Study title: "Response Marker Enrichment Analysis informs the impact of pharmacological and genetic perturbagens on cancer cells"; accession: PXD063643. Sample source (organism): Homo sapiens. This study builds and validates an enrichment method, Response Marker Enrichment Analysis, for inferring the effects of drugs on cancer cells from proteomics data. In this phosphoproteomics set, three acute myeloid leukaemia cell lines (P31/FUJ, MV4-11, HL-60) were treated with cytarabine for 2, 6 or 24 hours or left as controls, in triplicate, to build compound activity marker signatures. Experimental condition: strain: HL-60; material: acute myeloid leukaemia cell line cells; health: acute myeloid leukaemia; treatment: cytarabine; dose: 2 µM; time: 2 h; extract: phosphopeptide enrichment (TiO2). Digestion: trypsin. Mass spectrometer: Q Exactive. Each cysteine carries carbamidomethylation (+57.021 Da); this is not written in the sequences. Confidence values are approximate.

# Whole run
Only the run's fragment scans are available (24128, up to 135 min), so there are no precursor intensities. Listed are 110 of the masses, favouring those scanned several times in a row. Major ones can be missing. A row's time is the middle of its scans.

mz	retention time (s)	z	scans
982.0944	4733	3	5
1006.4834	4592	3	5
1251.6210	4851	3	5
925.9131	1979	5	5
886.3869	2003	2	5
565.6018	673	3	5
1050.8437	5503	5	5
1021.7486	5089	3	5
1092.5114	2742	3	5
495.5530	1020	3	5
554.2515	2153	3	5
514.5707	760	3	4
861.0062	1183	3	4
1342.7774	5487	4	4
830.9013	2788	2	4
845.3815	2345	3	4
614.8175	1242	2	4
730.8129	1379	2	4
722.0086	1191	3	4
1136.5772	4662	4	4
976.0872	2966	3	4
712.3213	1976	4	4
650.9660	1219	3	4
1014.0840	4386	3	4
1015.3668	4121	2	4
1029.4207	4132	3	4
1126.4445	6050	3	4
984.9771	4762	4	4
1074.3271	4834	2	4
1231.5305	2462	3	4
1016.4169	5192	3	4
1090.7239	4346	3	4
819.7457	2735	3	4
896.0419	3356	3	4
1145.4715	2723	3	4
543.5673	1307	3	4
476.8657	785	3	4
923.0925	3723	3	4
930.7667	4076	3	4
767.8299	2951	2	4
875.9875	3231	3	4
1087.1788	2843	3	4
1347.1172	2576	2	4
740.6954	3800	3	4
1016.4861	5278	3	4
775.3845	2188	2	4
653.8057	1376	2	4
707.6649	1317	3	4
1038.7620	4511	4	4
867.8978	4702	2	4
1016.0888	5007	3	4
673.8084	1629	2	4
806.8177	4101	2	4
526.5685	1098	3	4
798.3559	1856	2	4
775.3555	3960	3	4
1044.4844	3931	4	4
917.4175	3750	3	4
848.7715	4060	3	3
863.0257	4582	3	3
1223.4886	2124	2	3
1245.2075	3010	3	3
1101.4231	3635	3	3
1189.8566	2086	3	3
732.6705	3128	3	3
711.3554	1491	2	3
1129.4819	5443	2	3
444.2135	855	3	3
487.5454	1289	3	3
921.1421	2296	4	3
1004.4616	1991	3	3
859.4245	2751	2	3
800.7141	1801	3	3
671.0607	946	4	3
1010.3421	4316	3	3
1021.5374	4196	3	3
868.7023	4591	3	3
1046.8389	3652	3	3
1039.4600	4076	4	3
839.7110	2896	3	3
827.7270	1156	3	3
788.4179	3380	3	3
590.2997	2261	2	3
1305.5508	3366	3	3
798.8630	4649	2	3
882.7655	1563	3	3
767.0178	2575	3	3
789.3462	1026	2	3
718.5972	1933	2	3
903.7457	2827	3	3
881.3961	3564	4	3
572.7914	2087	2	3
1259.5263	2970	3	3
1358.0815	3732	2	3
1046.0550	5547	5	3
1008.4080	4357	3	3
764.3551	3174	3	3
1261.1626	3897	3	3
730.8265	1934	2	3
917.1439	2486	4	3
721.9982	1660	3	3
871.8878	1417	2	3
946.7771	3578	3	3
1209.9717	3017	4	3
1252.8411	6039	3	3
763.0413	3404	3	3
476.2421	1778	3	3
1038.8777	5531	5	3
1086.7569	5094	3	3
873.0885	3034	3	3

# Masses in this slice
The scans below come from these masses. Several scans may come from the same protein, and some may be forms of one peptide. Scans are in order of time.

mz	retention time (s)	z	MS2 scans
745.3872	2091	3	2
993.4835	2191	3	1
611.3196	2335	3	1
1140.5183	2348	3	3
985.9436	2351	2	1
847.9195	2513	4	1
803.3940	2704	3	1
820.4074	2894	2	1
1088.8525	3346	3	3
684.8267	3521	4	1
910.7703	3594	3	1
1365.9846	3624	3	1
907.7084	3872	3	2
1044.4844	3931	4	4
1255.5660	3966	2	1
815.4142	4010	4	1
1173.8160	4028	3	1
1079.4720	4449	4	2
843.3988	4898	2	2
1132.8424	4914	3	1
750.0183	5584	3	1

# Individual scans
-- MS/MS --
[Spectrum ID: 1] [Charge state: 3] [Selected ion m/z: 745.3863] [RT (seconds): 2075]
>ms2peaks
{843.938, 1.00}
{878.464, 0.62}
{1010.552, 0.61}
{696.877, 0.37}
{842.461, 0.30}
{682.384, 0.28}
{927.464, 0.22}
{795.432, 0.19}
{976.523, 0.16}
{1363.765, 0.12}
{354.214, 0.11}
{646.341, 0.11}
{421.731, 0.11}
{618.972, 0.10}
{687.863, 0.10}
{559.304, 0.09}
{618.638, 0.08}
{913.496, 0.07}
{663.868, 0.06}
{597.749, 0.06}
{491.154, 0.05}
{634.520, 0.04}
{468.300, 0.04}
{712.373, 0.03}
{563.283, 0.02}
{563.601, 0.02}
What it could be:
#1 LAPVPS[Phospho]PEPQKPAPVSPESVK | fairly confident
Protein: Chromosome alignment-maintaining phosphoprotein 1 (CHAMP1, Q96JM3)
Fragment annotation: {"y5": 559.304, "y6": 646.341, "y8": 842.461, "y8²⁺": 421.731, "y9": 913.496, "y10": 1010.552, "y13": 1363.765, "y13²⁺": 682.384, "y15²⁺": 795.432, "y17²⁺": 927.464, "y17-H3PO4²⁺": 878.464, "y19-H3PO4²⁺": 976.523, "int. PQK": 354.214, "int. PS[Phospho]PE": 491.154}

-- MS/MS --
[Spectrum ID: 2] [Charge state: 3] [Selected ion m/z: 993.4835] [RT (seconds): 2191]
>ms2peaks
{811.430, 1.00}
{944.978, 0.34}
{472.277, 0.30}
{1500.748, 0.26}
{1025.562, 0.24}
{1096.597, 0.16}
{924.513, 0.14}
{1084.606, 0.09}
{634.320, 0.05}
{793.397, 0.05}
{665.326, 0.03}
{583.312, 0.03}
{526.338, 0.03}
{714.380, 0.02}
What it could be:
#1 LKGQVSQETLSEEASS[Phospho]QATLPNQPVEK | tentative
#2 LKGQVSQETLSEEAS[Phospho]SQATLPNQPVEK | doubtful
#3 LKGQVSQETLS[Phospho]EEASSQATLPNQPVEK | doubtful
The site of the modification is ambiguous.
Protein: Fanconi anemia group I protein (FANCI, Q9NVI1)
Fragment annotation for the leading candidate: {"y4": 472.277, "y6": 714.380, "y7": 811.430, "y8": 924.513, "y9": 1025.562, "y10": 1096.597, "b5": 526.338, "b10": 1084.606, "b14": 1500.748, "y5-NH3": 583.312, "int. PNQPVE": 665.326}

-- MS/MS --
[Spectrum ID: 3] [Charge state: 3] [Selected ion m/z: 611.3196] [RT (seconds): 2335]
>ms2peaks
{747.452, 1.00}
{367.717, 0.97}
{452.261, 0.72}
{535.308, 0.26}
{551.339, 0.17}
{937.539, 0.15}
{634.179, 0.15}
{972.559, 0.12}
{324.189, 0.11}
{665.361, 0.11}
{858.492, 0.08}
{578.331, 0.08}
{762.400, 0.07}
What it could be:
#1 S[Phospho]PLLAGGSPPQPVVPAHK | leaning
#2 SPLLAGGS[Phospho]PPQPVVPAHK | doubtful
The site of the modification is ambiguous.
Protein: Nucleoporin NUP35 (NUP35, Q8NFH5)
Fragment annotation for the leading candidate: {"y4": 452.261, "y5": 551.339, "y7": 747.452, "y9": 972.559, "y10²⁺": 535.308, "y8-NH3": 858.492, "b7-H3PO4": 578.331, "b8-H3PO4": 665.361, "b9-H3PO4": 762.400}

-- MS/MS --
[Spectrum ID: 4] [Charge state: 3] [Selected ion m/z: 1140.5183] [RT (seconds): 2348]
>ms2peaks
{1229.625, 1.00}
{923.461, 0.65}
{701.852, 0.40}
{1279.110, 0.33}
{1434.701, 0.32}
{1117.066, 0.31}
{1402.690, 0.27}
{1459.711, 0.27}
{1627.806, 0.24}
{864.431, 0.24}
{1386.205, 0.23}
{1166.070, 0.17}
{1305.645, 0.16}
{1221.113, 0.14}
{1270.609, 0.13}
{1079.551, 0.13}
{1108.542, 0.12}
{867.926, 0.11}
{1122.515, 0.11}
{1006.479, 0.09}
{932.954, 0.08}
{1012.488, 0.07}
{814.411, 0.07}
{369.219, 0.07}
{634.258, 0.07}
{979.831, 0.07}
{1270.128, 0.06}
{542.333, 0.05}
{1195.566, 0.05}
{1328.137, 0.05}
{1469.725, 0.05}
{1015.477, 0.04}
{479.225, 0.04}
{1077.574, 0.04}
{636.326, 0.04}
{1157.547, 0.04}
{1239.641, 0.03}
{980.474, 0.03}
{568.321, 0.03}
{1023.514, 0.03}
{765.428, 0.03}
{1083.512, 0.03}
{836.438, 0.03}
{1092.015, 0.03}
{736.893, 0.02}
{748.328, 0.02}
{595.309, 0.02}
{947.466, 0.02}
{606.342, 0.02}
What it could be:
#1 GTEPS[Phospho]PGGTPQPSRPVS[Phospho]PAGPPEGVPEEAQPPR | tentative
#2 GT[Phospho]EPSPGGTPQPSRPVS[Phospho]PAGPPEGVPEEAQPPR | doubtful
#3 GTEPS[Phospho]PGGTPQPS[Phospho]RPVSPAGPPEGVPEEAQPPR | doubtful
The site of the modification is ambiguous.
Protein: B-cell CLL/lymphoma 7 protein family member C (BCL7C, Q8WUZ0)
Fragment annotation for the leading candidate: {"y3": 369.219, "y5": 568.321, "y8": 923.461, "y10": 1079.551, "y12": 1305.645, "y13": 1402.690, "y13²⁺": 701.852, "y14": 1459.711, "y16": 1627.806, "y16²⁺": 814.411, "y22²⁺": 1166.070, "y28²⁺": 1434.701, "y21-H2O²⁺": 1108.542, "y22-H3PO4²⁺": 1117.066, "y22-NH3²⁺": 1157.547, "y24-H3PO4²⁺": 1229.625}

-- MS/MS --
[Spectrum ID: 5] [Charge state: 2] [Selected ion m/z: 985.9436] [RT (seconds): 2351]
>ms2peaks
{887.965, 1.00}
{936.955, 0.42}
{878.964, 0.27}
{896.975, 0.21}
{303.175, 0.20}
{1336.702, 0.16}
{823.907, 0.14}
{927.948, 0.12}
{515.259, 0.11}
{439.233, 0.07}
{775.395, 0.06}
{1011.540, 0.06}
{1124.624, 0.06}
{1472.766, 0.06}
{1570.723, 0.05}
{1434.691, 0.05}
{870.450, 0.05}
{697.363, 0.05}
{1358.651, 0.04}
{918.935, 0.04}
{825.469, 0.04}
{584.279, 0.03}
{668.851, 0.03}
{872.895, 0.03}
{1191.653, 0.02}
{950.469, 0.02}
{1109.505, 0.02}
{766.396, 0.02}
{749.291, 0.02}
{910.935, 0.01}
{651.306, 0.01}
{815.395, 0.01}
What it could be:
#1 KPSGS[Phospho]PDLWKLS[Phospho]PDQR | fairly confident
#2 KPS[Phospho]GSPDLWKLS[Phospho]PDQR | doubtful
The site of the modification is ambiguous.
Protein: Chromosome alignment-maintaining phosphoprotein 1 (CHAMP1, Q96JM3)
Fragment annotation for the leading candidate: {"y2": 303.175, "y4": 515.259, "y8": 1109.505, "y11": 1434.691, "b7": 749.291, "y5-H3PO4": 584.279, "y6-H3PO4": 697.363, "y7-H3PO4": 825.469, "y8-H3PO4": 1011.540, "y9-H3PO4": 1124.624, "y11-H3PO4": 1336.702, "y11-H3PO4²⁺": 668.851, "y15-H3PO4²⁺": 872.895, "b5-H3PO4": 439.233, "b7-H3PO4": 651.306, "b9-H3PO4": 950.469, "b11-H3PO4": 1191.653, "b12-H3PO4": 1358.651, "b14-H3PO4": 1570.723, "precursor-H3PO4²⁺": 936.955}

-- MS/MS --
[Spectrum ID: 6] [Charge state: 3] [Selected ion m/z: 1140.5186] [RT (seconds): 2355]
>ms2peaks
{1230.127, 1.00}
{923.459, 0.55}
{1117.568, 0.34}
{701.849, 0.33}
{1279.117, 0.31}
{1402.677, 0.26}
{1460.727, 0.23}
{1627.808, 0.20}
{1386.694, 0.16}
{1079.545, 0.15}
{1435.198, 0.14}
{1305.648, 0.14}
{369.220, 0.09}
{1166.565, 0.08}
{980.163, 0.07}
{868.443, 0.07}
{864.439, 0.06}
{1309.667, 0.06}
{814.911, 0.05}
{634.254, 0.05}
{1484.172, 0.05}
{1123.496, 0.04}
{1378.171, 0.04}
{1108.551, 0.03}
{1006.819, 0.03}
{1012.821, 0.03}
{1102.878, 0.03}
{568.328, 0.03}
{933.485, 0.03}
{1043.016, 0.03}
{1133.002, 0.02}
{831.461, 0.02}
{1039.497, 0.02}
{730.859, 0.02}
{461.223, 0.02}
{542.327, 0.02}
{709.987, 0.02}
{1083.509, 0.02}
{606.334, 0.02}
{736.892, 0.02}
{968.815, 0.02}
What it could be:
#1 GTEPS[Phospho]PGGTPQPSRPVS[Phospho]PAGPPEGVPEEAQPPR | doubtful
#2 GT[Phospho]EPSPGGTPQPSRPVS[Phospho]PAGPPEGVPEEAQPPR | doubtful
#3 GTEPSPGGT[Phospho]PQPSRPVS[Phospho]PAGPPEGVPEEAQPPR | doubtful
#4 GTEPS[Phospho]PGGT[Phospho]PQPSRPVSPAGPPEGVPEEAQPPR | doubtful
The site of the modification is ambiguous.
Protein: B-cell CLL/lymphoma 7 protein family member C (BCL7C, Q8WUZ0), if the peptide is right
Fragment annotation for the leading candidate: {"y3": 369.220, "y5": 568.328, "y8": 923.459, "y10": 1079.545, "y12": 1305.648, "y13": 1402.677, "y13²⁺": 701.849, "y16": 1627.808, "y21-H2O²⁺": 1108.551}

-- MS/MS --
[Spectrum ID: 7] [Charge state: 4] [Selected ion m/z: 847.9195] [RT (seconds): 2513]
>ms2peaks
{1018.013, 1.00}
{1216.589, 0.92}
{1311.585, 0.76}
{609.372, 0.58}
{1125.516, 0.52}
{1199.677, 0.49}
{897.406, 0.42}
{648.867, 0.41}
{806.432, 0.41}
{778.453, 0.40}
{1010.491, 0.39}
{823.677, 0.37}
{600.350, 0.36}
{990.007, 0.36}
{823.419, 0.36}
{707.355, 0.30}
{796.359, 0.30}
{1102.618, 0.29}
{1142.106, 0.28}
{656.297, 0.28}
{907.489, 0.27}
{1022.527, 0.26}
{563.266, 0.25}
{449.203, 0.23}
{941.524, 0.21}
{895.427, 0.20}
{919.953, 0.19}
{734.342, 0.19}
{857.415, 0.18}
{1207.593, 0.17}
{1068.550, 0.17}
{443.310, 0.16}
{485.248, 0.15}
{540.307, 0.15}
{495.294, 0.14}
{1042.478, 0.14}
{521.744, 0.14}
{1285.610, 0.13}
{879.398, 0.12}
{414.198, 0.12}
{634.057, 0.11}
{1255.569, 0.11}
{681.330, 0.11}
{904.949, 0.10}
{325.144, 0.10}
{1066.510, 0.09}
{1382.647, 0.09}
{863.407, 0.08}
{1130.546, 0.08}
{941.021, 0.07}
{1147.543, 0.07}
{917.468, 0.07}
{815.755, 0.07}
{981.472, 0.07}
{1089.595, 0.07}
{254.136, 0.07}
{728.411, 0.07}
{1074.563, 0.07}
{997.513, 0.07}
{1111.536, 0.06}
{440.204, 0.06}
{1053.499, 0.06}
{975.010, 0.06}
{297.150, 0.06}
What it could be:
#1 RPTPNDDTLDEGVGLVHSNIATEHIPS[Phospho]PAKK | fairly confident
Protein: Hydroxymethylglutaryl-CoA synthase, cytoplasmic (HMGCS1, Q01581)
Fragment annotation: {"y6": 707.355, "y16²⁺": 904.949, "y18²⁺": 990.007, "b6": 681.330, "b7": 796.359, "b8": 897.406, "b8²⁺": 449.203, "b9": 1010.491, "b10": 1125.516, "b10²⁺": 563.266, "b12": 1311.585, "b12²⁺": 656.297, "b14²⁺": 734.342, "b23²⁺": 1216.589, "y6-H3PO4": 609.372, "y10-H3PO4": 1089.595, "y15-H3PO4²⁺": 806.432, "y18-H3PO4²⁺": 941.021, "b8-H2O": 879.398, "b8-H2O²⁺": 440.204, "b23-H2O²⁺": 1207.593, "precursor-H3PO4⁴⁺": 823.419, "precursor-H3PO4⁴⁺ iso1": 823.677}

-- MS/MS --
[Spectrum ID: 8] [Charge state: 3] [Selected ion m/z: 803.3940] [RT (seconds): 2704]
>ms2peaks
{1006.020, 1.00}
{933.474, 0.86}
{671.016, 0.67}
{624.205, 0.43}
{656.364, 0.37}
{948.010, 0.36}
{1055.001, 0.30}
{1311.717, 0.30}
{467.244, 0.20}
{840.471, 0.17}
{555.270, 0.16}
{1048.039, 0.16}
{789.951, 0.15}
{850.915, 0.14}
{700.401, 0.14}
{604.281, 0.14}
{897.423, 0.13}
What it could be:
#1 TNS[Phospho]MGSATGPLPGTKVEPTVLDR | tentative
#2 T[Phospho]NSMGSATGPLPGTKVEPTVLDR | doubtful
#3 TNSMGS[Phospho]ATGPLPGTKVEPTVLDR | doubtful
The site of the modification is ambiguous.
Protein: Zinc finger protein 609 (ZNF609, O15014)
Fragment annotation for the leading candidate: {"y6": 700.401, "y12": 1311.717, "y12²⁺": 656.364, "y15²⁺": 789.951, "y16²⁺": 840.471, "y19²⁺": 948.010, "y21-H3PO4²⁺": 1048.039}

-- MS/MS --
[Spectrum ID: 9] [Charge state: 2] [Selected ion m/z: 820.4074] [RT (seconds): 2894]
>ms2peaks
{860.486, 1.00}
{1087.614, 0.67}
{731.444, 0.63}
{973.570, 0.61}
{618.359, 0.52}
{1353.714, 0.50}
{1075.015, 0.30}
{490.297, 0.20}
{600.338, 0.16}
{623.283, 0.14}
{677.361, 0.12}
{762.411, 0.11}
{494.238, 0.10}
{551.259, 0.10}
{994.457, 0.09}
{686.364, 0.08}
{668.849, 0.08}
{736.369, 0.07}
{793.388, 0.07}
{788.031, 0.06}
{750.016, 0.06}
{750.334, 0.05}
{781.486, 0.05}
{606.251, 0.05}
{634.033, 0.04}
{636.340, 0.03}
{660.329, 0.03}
What it could be:
#1 GLS[Phospho]SQNLEIQTTLR | tentative
#2 GLSS[Phospho]QNLEIQTTLR | tentative
The site of the modification is ambiguous.
Protein: FIGNL1-interacting regulator of recombination and mitosis (FIRRM, Q9NSG2)
Fragment annotation for the leading candidate: {"y4": 490.297, "y5": 618.359, "y6": 731.444, "y7": 860.486, "y8": 973.570, "y9": 1087.614, "y12-H3PO4²⁺": 686.364}

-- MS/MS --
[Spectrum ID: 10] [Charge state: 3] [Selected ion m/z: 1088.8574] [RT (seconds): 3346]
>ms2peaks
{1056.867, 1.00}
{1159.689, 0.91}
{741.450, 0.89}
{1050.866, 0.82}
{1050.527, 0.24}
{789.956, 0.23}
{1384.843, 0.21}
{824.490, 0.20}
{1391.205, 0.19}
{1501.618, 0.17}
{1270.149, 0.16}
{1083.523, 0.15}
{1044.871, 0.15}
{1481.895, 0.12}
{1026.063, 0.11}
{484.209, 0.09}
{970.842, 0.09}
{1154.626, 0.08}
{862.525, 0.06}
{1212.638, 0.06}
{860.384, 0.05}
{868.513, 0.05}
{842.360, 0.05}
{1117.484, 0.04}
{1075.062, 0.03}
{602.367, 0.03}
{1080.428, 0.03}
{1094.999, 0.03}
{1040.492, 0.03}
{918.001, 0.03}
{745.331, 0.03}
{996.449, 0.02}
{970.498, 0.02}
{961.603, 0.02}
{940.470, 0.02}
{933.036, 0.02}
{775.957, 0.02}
What it could be:
#1 EEKDKDDQEWESPS[Phospho]PPKPTVFISGVIAR | fairly confident
Protein: Death-associated protein 1 (DAP, P51397)
Fragment annotation: {"y6": 602.367, "y8": 862.525, "y9": 961.603, "y11": 1159.689, "y13": 1384.843, "y14": 1481.895, "y14²⁺": 741.450, "b6": 745.331, "b7": 860.384, "b9": 1117.484, "y15-H3PO4²⁺": 775.957, "y16-H3PO4²⁺": 824.490, "b4-H2O": 484.209, "b7-H2O": 842.360, "b12-H2O": 1501.618}

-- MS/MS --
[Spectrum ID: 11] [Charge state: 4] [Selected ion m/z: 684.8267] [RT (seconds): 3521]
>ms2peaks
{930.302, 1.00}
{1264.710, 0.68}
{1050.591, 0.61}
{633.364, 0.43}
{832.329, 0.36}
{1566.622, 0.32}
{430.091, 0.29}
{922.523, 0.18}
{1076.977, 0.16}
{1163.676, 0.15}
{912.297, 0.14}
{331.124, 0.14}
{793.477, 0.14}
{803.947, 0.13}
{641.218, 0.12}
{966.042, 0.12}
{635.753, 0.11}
What it could be:
#1 ARS[Phospho]MDSSDLSDGAVTLQEYLELKK | leaning
#2 ARSMDS[Phospho]SDLSDGAVTLQEYLELKK | doubtful
The site of the modification is ambiguous.
Protein: ARF GTPase-activating protein GIT1 (GIT1, Q9Y2X7)
Fragment annotation for the leading candidate: {"y6": 793.477, "y7": 922.523, "y8": 1050.591, "y9": 1163.676, "y10": 1264.710, "y14²⁺": 803.947, "b5": 641.218, "b8": 930.302, "b8-H3PO4": 832.329, "b8-H2O": 912.297, "int. SDGA": 331.124}

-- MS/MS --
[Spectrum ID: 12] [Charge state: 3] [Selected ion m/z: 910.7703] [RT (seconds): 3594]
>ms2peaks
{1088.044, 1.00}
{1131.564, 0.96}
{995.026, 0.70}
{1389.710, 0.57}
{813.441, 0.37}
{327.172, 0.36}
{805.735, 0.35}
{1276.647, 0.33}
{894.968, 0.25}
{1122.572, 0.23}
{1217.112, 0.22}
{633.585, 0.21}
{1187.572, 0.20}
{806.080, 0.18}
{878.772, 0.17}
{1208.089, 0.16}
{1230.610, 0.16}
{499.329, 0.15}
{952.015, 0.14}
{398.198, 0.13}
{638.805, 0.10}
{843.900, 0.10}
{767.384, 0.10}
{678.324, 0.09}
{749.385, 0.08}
What it could be:
#1 S[Phospho]LSTSGESLYHVLGLDKNATSDDIK | tentative
#2 SLS[Phospho]TSGESLYHVLGLDKNATSDDIK | doubtful
#3 SLSTS[Phospho]GESLYHVLGLDKNATSDDIK | doubtful
#4 SLST[Phospho]SGESLYHVLGLDKNATSDDIK | doubtful
The site of the modification is ambiguous.
Protein: DnaJ homolog subfamily C member 5 (DNAJC5, Q9H3Z4)
Fragment annotation for the leading candidate: {"y6": 678.324, "y12": 1276.647, "y13": 1389.710, "y15²⁺": 813.441, "y16²⁺": 894.968, "y18²⁺": 995.026, "y20²⁺": 1088.044, "y21²⁺": 1131.564, "y21-H2O²⁺": 1122.572, "y23-NH3²⁺": 1217.112}

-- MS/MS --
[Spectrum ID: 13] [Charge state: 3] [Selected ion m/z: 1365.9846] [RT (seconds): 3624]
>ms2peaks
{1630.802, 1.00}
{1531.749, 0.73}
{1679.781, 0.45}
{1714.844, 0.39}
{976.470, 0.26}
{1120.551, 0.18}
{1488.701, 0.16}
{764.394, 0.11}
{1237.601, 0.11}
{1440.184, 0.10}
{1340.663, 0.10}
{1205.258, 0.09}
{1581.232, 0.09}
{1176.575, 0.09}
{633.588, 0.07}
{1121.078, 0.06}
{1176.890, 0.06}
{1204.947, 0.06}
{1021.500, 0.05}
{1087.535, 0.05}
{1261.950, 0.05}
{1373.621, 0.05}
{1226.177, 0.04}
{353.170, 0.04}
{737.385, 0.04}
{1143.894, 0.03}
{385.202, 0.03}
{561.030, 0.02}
What it could be:
#1 LAEAPSPAPTPSPTPVEDLGPQTSTS[Phospho]PGRLSPDFAEELR picked at isotope +1 | tentative
#2 LAEAPSPAPTPSPTPVEDLGPQTSTSPGRLS[Phospho]PDFAEELR picked at isotope +1 | doubtful
#3 LAEAPSPAPTPSPTPVEDLGPQTS[Phospho]TSPGRLSPDFAEELR picked at isotope +1 | doubtful
#4 LAEAPSPAPTPSPTPVEDLGPQTST[Phospho]SPGRLSPDFAEELR picked at isotope +1 | doubtful
The site of the modification is ambiguous.
Protein: a variant or close relative of Protein scribble homolog (SCRIB, Q14160)
Fragment annotation for the leading candidate: {"y6": 764.394, "y8": 976.470, "y10": 1176.575, "y26²⁺": 1440.184, "y27²⁺": 1488.701, "y31²⁺": 1679.781, "b4": 385.202, "b8": 737.385, "y21-H3PO4²⁺": 1120.551, "y25-H3PO4²⁺": 1340.663, "y29-H3PO4²⁺": 1531.749, "y31-H3PO4²⁺": 1630.802, "y33-H3PO4²⁺": 1714.844}

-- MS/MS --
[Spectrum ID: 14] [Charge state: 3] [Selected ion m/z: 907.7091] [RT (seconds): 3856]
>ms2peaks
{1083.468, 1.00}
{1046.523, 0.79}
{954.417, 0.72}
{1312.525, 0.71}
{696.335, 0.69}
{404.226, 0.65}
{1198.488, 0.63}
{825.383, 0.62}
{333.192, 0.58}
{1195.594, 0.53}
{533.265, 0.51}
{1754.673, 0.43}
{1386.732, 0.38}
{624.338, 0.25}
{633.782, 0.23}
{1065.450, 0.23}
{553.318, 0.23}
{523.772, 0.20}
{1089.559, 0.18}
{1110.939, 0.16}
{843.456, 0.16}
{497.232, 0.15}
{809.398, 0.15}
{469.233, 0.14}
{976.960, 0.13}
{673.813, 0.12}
What it could be:
#1 S[Phospho]LAALDALNTDDENDEEEYEAWK | tentative
#2 SLAALDALNT[Phospho]DDENDEEEYEAWK | tentative
The site of the modification is ambiguous.
Protein: Microfibrillar-associated protein 1 (MFAP1, P55081)
Fragment annotation for the leading candidate: {"y2": 333.192, "y3": 404.226, "y4": 533.265, "y5": 696.335, "y6": 825.383, "y7": 954.417, "y8": 1083.468, "y9": 1198.488, "y10": 1312.525, "y8-H2O": 1065.450, "y14-H2O": 1754.673, "b7-H3PO4": 624.338}

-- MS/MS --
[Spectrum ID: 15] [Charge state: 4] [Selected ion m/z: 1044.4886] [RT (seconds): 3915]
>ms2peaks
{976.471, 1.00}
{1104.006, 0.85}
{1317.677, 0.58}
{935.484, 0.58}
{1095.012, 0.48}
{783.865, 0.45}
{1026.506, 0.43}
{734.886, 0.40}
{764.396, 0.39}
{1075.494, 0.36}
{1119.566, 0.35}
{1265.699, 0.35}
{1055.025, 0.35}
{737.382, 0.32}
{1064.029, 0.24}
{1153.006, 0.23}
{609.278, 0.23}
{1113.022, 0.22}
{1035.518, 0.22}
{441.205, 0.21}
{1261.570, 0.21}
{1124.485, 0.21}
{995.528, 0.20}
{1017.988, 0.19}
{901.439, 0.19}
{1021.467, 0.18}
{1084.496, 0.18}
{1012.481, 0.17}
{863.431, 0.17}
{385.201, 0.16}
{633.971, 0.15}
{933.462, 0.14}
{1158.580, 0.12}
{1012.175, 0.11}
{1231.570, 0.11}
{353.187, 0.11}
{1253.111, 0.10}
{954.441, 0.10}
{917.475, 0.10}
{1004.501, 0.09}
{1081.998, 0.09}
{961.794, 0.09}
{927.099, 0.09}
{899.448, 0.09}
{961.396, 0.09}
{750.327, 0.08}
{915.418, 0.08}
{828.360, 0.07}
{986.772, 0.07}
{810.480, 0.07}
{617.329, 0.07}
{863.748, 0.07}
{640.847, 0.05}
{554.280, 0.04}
What it could be:
#1 LAEAPSPAPTPSPTPVEDLGPQTSTS[Phospho]PGRLS[Phospho]PDFAEELR | tentative
#2 LAEAPSPAPTPSPTPVEDLGPQTS[Phospho]TSPGRLS[Phospho]PDFAEELR | doubtful
#3 LAEAPSPAPTPSPTPVEDLGPQT[Phospho]STSPGRLS[Phospho]PDFAEELR | doubtful
#4 LAEAPSPAPTPSPTPVEDLGPQTST[Phospho]SPGRLS[Phospho]PDFAEELR | doubtful
The site of the modification is ambiguous.
Protein: a variant or close relative of Protein scribble homolog (SCRIB, Q14160)
Fragment annotation for the leading candidate: {"y5": 617.329, "y6": 764.396, "y8": 976.471, "y13²⁺": 783.865, "y16²⁺": 961.396, "y19²⁺": 1124.485, "y20²⁺": 1153.006, "b4": 385.201, "b8": 737.382, "b10": 935.484, "b12": 1119.566, "b14": 1317.677, "y10-H3PO4": 1158.580, "y13-H3PO4²⁺": 734.886, "y19-H3PO4²⁺": 1075.494, "y20-H3PO4²⁺": 1104.006, "b10-H2O": 917.475, "int. PVEDL": 554.280}

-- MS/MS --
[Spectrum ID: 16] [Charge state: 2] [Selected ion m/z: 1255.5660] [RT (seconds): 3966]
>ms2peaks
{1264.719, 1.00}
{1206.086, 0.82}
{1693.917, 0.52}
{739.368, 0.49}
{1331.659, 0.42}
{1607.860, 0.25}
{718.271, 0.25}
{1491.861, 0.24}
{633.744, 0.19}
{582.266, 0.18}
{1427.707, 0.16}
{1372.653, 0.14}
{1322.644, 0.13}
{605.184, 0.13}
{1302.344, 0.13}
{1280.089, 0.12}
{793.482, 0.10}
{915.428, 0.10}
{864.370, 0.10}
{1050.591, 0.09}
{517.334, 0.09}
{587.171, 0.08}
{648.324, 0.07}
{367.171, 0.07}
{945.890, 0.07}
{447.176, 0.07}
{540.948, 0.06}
What it could be:
#1 S[Phospho]MDSSDLSDGAVTLQEYLELKK picked at isotope +1 | doubtful
#2 SMDS[Phospho]SDLSDGAVTLQEYLELKK picked at isotope +1 | doubtful
#3 SMDSS[Phospho]DLSDGAVTLQEYLELKK picked at isotope +1 | doubtful
The site of the modification is ambiguous.
Protein: ARF GTPase-activating protein GIT1 (GIT1, Q9Y2X7)
Fragment annotation for the leading candidate: {"y4": 517.334, "y6": 793.482, "y8": 1050.591, "y10": 1264.719, "y13": 1491.861, "y15": 1693.917, "b6-H3PO4": 605.184, "b7-H3PO4": 718.271, "precursor-H3PO4²⁺": 1206.086}

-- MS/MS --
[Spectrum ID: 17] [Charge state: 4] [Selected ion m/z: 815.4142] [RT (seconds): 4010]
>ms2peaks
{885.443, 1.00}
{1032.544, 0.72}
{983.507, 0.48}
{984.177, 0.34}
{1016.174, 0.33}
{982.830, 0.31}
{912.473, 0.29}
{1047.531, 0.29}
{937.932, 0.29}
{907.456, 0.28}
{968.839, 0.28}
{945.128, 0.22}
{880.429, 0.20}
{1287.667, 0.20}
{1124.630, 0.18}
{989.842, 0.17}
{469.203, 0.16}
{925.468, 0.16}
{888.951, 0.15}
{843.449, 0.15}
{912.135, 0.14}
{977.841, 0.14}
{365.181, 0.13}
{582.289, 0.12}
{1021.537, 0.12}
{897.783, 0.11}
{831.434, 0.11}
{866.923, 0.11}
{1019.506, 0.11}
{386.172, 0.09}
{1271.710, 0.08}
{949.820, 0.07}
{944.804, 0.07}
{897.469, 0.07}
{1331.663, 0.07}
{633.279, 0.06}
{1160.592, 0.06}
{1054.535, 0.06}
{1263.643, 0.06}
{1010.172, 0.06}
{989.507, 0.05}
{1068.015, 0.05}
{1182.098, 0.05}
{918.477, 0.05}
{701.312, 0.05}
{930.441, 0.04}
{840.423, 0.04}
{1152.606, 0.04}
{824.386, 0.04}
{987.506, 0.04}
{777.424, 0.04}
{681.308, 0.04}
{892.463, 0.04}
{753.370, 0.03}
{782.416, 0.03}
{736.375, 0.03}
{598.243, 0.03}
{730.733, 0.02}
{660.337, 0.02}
What it could be:
#1 VLTLSERPLDFLDLERPPTT[Phospho]PQNEEIR | leaning
#2 VLTLSERPLDFLDLERPPT[Phospho]TPQNEEIR | doubtful
The site of the modification is ambiguous.
Protein: Isoform 2 of Mitochondrial fission factor (MFF, Q9GZY8-2) (or a close relative)
Fragment annotation for the leading candidate: {"y5": 660.337, "y7": 885.443, "y11²⁺": 681.308, "y14²⁺": 880.429, "y15²⁺": 937.932, "y17²⁺": 1068.015, "y23³⁺": 944.804, "y25³⁺": 1016.174, "b10": 1124.630, "b11": 1271.710, "y11-H3PO4": 1263.643, "y14-H3PO4²⁺": 831.434, "y15-H3PO4²⁺": 888.951}

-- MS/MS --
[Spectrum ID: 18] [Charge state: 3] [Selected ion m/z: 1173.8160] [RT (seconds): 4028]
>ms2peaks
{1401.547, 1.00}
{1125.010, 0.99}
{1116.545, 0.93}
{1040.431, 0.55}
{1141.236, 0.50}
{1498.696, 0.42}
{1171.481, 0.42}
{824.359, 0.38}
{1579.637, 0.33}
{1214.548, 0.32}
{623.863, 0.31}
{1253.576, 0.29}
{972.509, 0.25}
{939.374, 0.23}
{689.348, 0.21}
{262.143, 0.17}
What it could be:
#1 KQGFQGELLDGAQDYMS[Phospho]GLDDMTDSDSCLSR | doubtful
#2 KQGFQGELLDGAQDY[Phospho]MSGLDDMTDSDSCLSR | doubtful
The site of the modification is ambiguous.
Protein: Zinc finger E-box-binding homeobox 2 (ZEB2, O60315), if the peptide is right
Fragment annotation for the leading candidate: {"y7": 824.359, "y8": 939.374, "y9": 1040.431, "y10": 1171.481, "y12": 1401.547}

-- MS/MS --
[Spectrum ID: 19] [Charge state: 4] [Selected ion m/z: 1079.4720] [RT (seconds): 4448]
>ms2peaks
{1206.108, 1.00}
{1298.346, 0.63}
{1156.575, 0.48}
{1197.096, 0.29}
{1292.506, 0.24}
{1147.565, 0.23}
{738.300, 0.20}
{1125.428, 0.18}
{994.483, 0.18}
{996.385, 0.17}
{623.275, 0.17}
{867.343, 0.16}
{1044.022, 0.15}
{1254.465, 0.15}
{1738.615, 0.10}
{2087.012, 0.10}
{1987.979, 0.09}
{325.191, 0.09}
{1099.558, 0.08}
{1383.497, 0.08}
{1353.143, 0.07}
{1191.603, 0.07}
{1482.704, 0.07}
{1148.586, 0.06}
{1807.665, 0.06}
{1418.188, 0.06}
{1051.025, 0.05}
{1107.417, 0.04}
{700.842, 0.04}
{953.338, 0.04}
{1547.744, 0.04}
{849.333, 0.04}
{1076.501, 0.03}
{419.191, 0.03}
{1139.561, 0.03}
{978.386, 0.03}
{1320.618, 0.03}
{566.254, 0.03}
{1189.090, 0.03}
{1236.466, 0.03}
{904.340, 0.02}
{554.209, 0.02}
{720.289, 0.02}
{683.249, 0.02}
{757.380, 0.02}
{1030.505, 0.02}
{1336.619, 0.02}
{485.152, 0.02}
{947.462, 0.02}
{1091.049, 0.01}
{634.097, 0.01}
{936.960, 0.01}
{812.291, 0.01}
What it could be:
#1 NPLPNIDHELQELLIDRGEDVPS[Phospho]EEEEEEENGFEDR | fairly confident
Protein: RNA-binding protein NOB1 (NOB1, Q9ULX3)
Fragment annotation: {"y3": 419.191, "y4": 566.254, "y5": 623.275, "b3": 325.191, "b9": 1030.505, "b12²⁺": 700.842, "b13²⁺": 757.380, "b20²⁺": 1156.575, "b21²⁺": 1206.108, "y6-NH3": 720.289, "y7-NH3": 849.333, "y8-NH3": 978.386, "y9-NH3": 1107.417, "y9-NH3²⁺": 554.209, "y10-NH3": 1236.466, "y11-NH3²⁺": 683.249, "y13-NH3²⁺": 812.291, "b20-H2O²⁺": 1147.565, "b21-H2O²⁺": 1197.096, "b25-H3PO4²⁺": 1418.188, "b26-H3PO4²⁺": 1482.704}

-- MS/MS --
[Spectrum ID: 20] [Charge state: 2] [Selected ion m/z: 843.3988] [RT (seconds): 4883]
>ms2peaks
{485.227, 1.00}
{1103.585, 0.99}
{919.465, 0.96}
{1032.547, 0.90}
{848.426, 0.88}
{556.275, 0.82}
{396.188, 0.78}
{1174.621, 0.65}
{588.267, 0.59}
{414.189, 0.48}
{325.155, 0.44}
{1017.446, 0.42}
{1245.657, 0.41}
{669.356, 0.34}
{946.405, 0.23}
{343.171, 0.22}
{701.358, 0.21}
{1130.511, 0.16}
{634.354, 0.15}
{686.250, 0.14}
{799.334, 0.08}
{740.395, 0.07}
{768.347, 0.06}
What it could be:
#1 [Acetyl]-AAGTAAALAFLSQES[Phospho]R | tentative
#2 [Acetyl]-AAGTAAALAFLS[Phospho]QESR | tentative
The site of the modification is ambiguous.
Protein: Nucleoplasmin-3 (NPM3, O75607)
Fragment annotation for the leading candidate: {"y5": 686.250, "y6": 799.334, "y7": 946.405, "y8": 1017.446, "y9": 1130.511, "b6": 485.227, "b7": 556.275, "b8": 669.356, "b9": 740.395, "y5-H3PO4": 588.267, "y6-H3PO4": 701.358, "y7-H3PO4": 848.426, "y8-H3PO4": 919.465, "y9-H3PO4": 1032.547, "y10-H3PO4": 1103.585, "y11-H3PO4": 1174.621, "y12-H3PO4": 1245.657, "b4-H2O": 325.155, "b5-H2O": 396.188}

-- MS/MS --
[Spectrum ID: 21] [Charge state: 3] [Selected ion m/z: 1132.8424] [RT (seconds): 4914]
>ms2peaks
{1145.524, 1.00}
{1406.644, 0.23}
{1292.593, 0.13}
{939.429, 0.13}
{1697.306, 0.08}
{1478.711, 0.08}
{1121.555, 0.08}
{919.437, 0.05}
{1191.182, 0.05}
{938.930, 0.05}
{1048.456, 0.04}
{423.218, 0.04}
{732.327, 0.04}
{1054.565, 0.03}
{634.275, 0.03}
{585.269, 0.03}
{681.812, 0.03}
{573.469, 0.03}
What it could be:
#1 SVTQATQTS[Phospho]PGVPWPSQSANFPEFSFDFTR | doubtful
#2 S[Phospho]VTQATQTSPGVPWPSQSANFPEFSFDFTR | doubtful
#3 SVTQATQT[Phospho]SPGVPWPSQSANFPEFSFDFTR | doubtful
The site of the modification is ambiguous.
Protein: Bridge-like lipid transfer protein family member 3B (BLTP3B, A0JNW5), if the peptide is right
Fragment annotation for the leading candidate: {"y7": 919.437, "y8": 1048.456, "y9": 1145.524, "y10": 1292.593, "y11": 1406.644, "y16²⁺": 938.930}

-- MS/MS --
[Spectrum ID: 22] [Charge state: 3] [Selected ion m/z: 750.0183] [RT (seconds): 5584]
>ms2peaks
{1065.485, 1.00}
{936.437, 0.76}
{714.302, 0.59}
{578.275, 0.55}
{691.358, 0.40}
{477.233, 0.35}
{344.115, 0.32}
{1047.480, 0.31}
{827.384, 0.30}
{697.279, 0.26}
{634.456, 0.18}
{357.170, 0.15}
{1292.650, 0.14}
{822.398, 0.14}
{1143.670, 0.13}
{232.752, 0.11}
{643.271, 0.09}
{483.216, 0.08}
What it could be:
#1 N[Deamidated]NNIDAAIENIENMLTSENK | tentative
#2 NN[Deamidated]NIDAAIENIENMLTSENK | doubtful
#3 NNN[Deamidated]IDAAIENIENMLTSENK | doubtful
The site of the modification is ambiguous.
Protein: Leucine-rich PPR motif-containing protein, mitochondrial (LRPPRC, P42704)
Fragment annotation for the leading candidate: {"y4": 477.233, "y5": 578.275, "y6": 691.358, "y7": 822.398, "y8": 936.437, "y9": 1065.485, "b3": 344.115, "b6": 643.271, "b7": 714.302, "b8": 827.384, "y9-H2O": 1047.480, "b7-NH3": 697.279}

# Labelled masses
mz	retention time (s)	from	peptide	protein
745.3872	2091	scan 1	LAPVPS[Phospho]PEPQKPAPVSPESVK	CHAMP1
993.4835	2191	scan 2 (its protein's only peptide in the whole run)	LKGQVSQETLSEEASS[Phospho]QATLPNQPVEK (site uncertain)	FANCI (rests on one peptide)
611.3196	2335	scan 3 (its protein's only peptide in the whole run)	S[Phospho]PLLAGGSPPQPVVPAHK (site uncertain)	NUP35 (rests on one peptide)
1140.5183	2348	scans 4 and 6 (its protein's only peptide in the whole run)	GTEPS[Phospho]PGGTPQPSRPVS[Phospho]PAGPPEGVPEEAQPPR (site uncertain)	BCL7C (rests on one peptide)
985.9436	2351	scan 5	KPSGS[Phospho]PDLWKLS[Phospho]PDQR (site uncertain)	CHAMP1
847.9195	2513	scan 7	RPTPNDDTLDEGVGLVHSNIATEHIPS[Phospho]PAKK	HMGCS1
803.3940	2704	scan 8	TNS[Phospho]MGSATGPLPGTKVEPTVLDR (site uncertain)	ZNF609
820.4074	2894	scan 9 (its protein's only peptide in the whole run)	GLS[Phospho]SQNLEIQTTLR (site uncertain)	FIRRM (rests on one peptide)
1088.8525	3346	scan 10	EEKDKDDQEWESPS[Phospho]PPKPTVFISGVIAR	DAP
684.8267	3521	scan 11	ARS[Phospho]MDSSDLSDGAVTLQEYLELKK (site uncertain)	GIT1
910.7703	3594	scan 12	S[Phospho]LSTSGESLYHVLGLDKNATSDDIK (site uncertain)	DNAJC5
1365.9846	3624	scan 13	LAEAPSPAPTPSPTPVEDLGPQTSTS[Phospho]PGRLSPDFAEELR picked at isotope +1 (site uncertain)	a variant or close relative of SCRIB
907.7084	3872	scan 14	S[Phospho]LAALDALNTDDENDEEEYEAWK (site uncertain)	MFAP1
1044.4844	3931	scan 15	LAEAPSPAPTPSPTPVEDLGPQTSTS[Phospho]PGRLS[Phospho]PDFAEELR (site uncertain)	a variant or close relative of SCRIB
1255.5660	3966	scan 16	S[Phospho]MDSSDLSDGAVTLQEYLELKK picked at isotope +1 (site uncertain)	GIT1
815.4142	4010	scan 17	VLTLSERPLDFLDLERPPTT[Phospho]PQNEEIR (site uncertain)	MFF (or a close relative)
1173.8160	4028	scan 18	KQGFQGELLDGAQDYMS[Phospho]GLDDMTDSDSCLSR (only a guess)	ZEB2, if the peptide is right
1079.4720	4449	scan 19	NPLPNIDHELQELLIDRGEDVPS[Phospho]EEEEEEENGFEDR	NOB1
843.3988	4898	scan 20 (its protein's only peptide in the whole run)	[Acetyl]-AAGTAAALAFLSQES[Phospho]R (site uncertain)	NPM3 (rests on one peptide)
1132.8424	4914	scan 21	SVTQATQTS[Phospho]PGVPWPSQSANFPEFSFDFTR (only a guess)	BLTP3B, if the peptide is right
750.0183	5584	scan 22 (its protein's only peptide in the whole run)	N[Deamidated]NNIDAAIENIENMLTSENK (site uncertain)	LRPPRC (rests on one peptide)

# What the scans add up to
- Scans 1 and 5: 2 peptides of Chromosome alignment-maintaining phosphoprotein 1 (CHAMP1, Q96JM3). These scans cover residues 199-219 and 441-456 of its 812 residues.
- Scans 11 and 16: 2 peptides of ARF GTPase-activating protein GIT1 (GIT1, Q9Y2X7). These scans cover residues 408-431 of its 761 residues.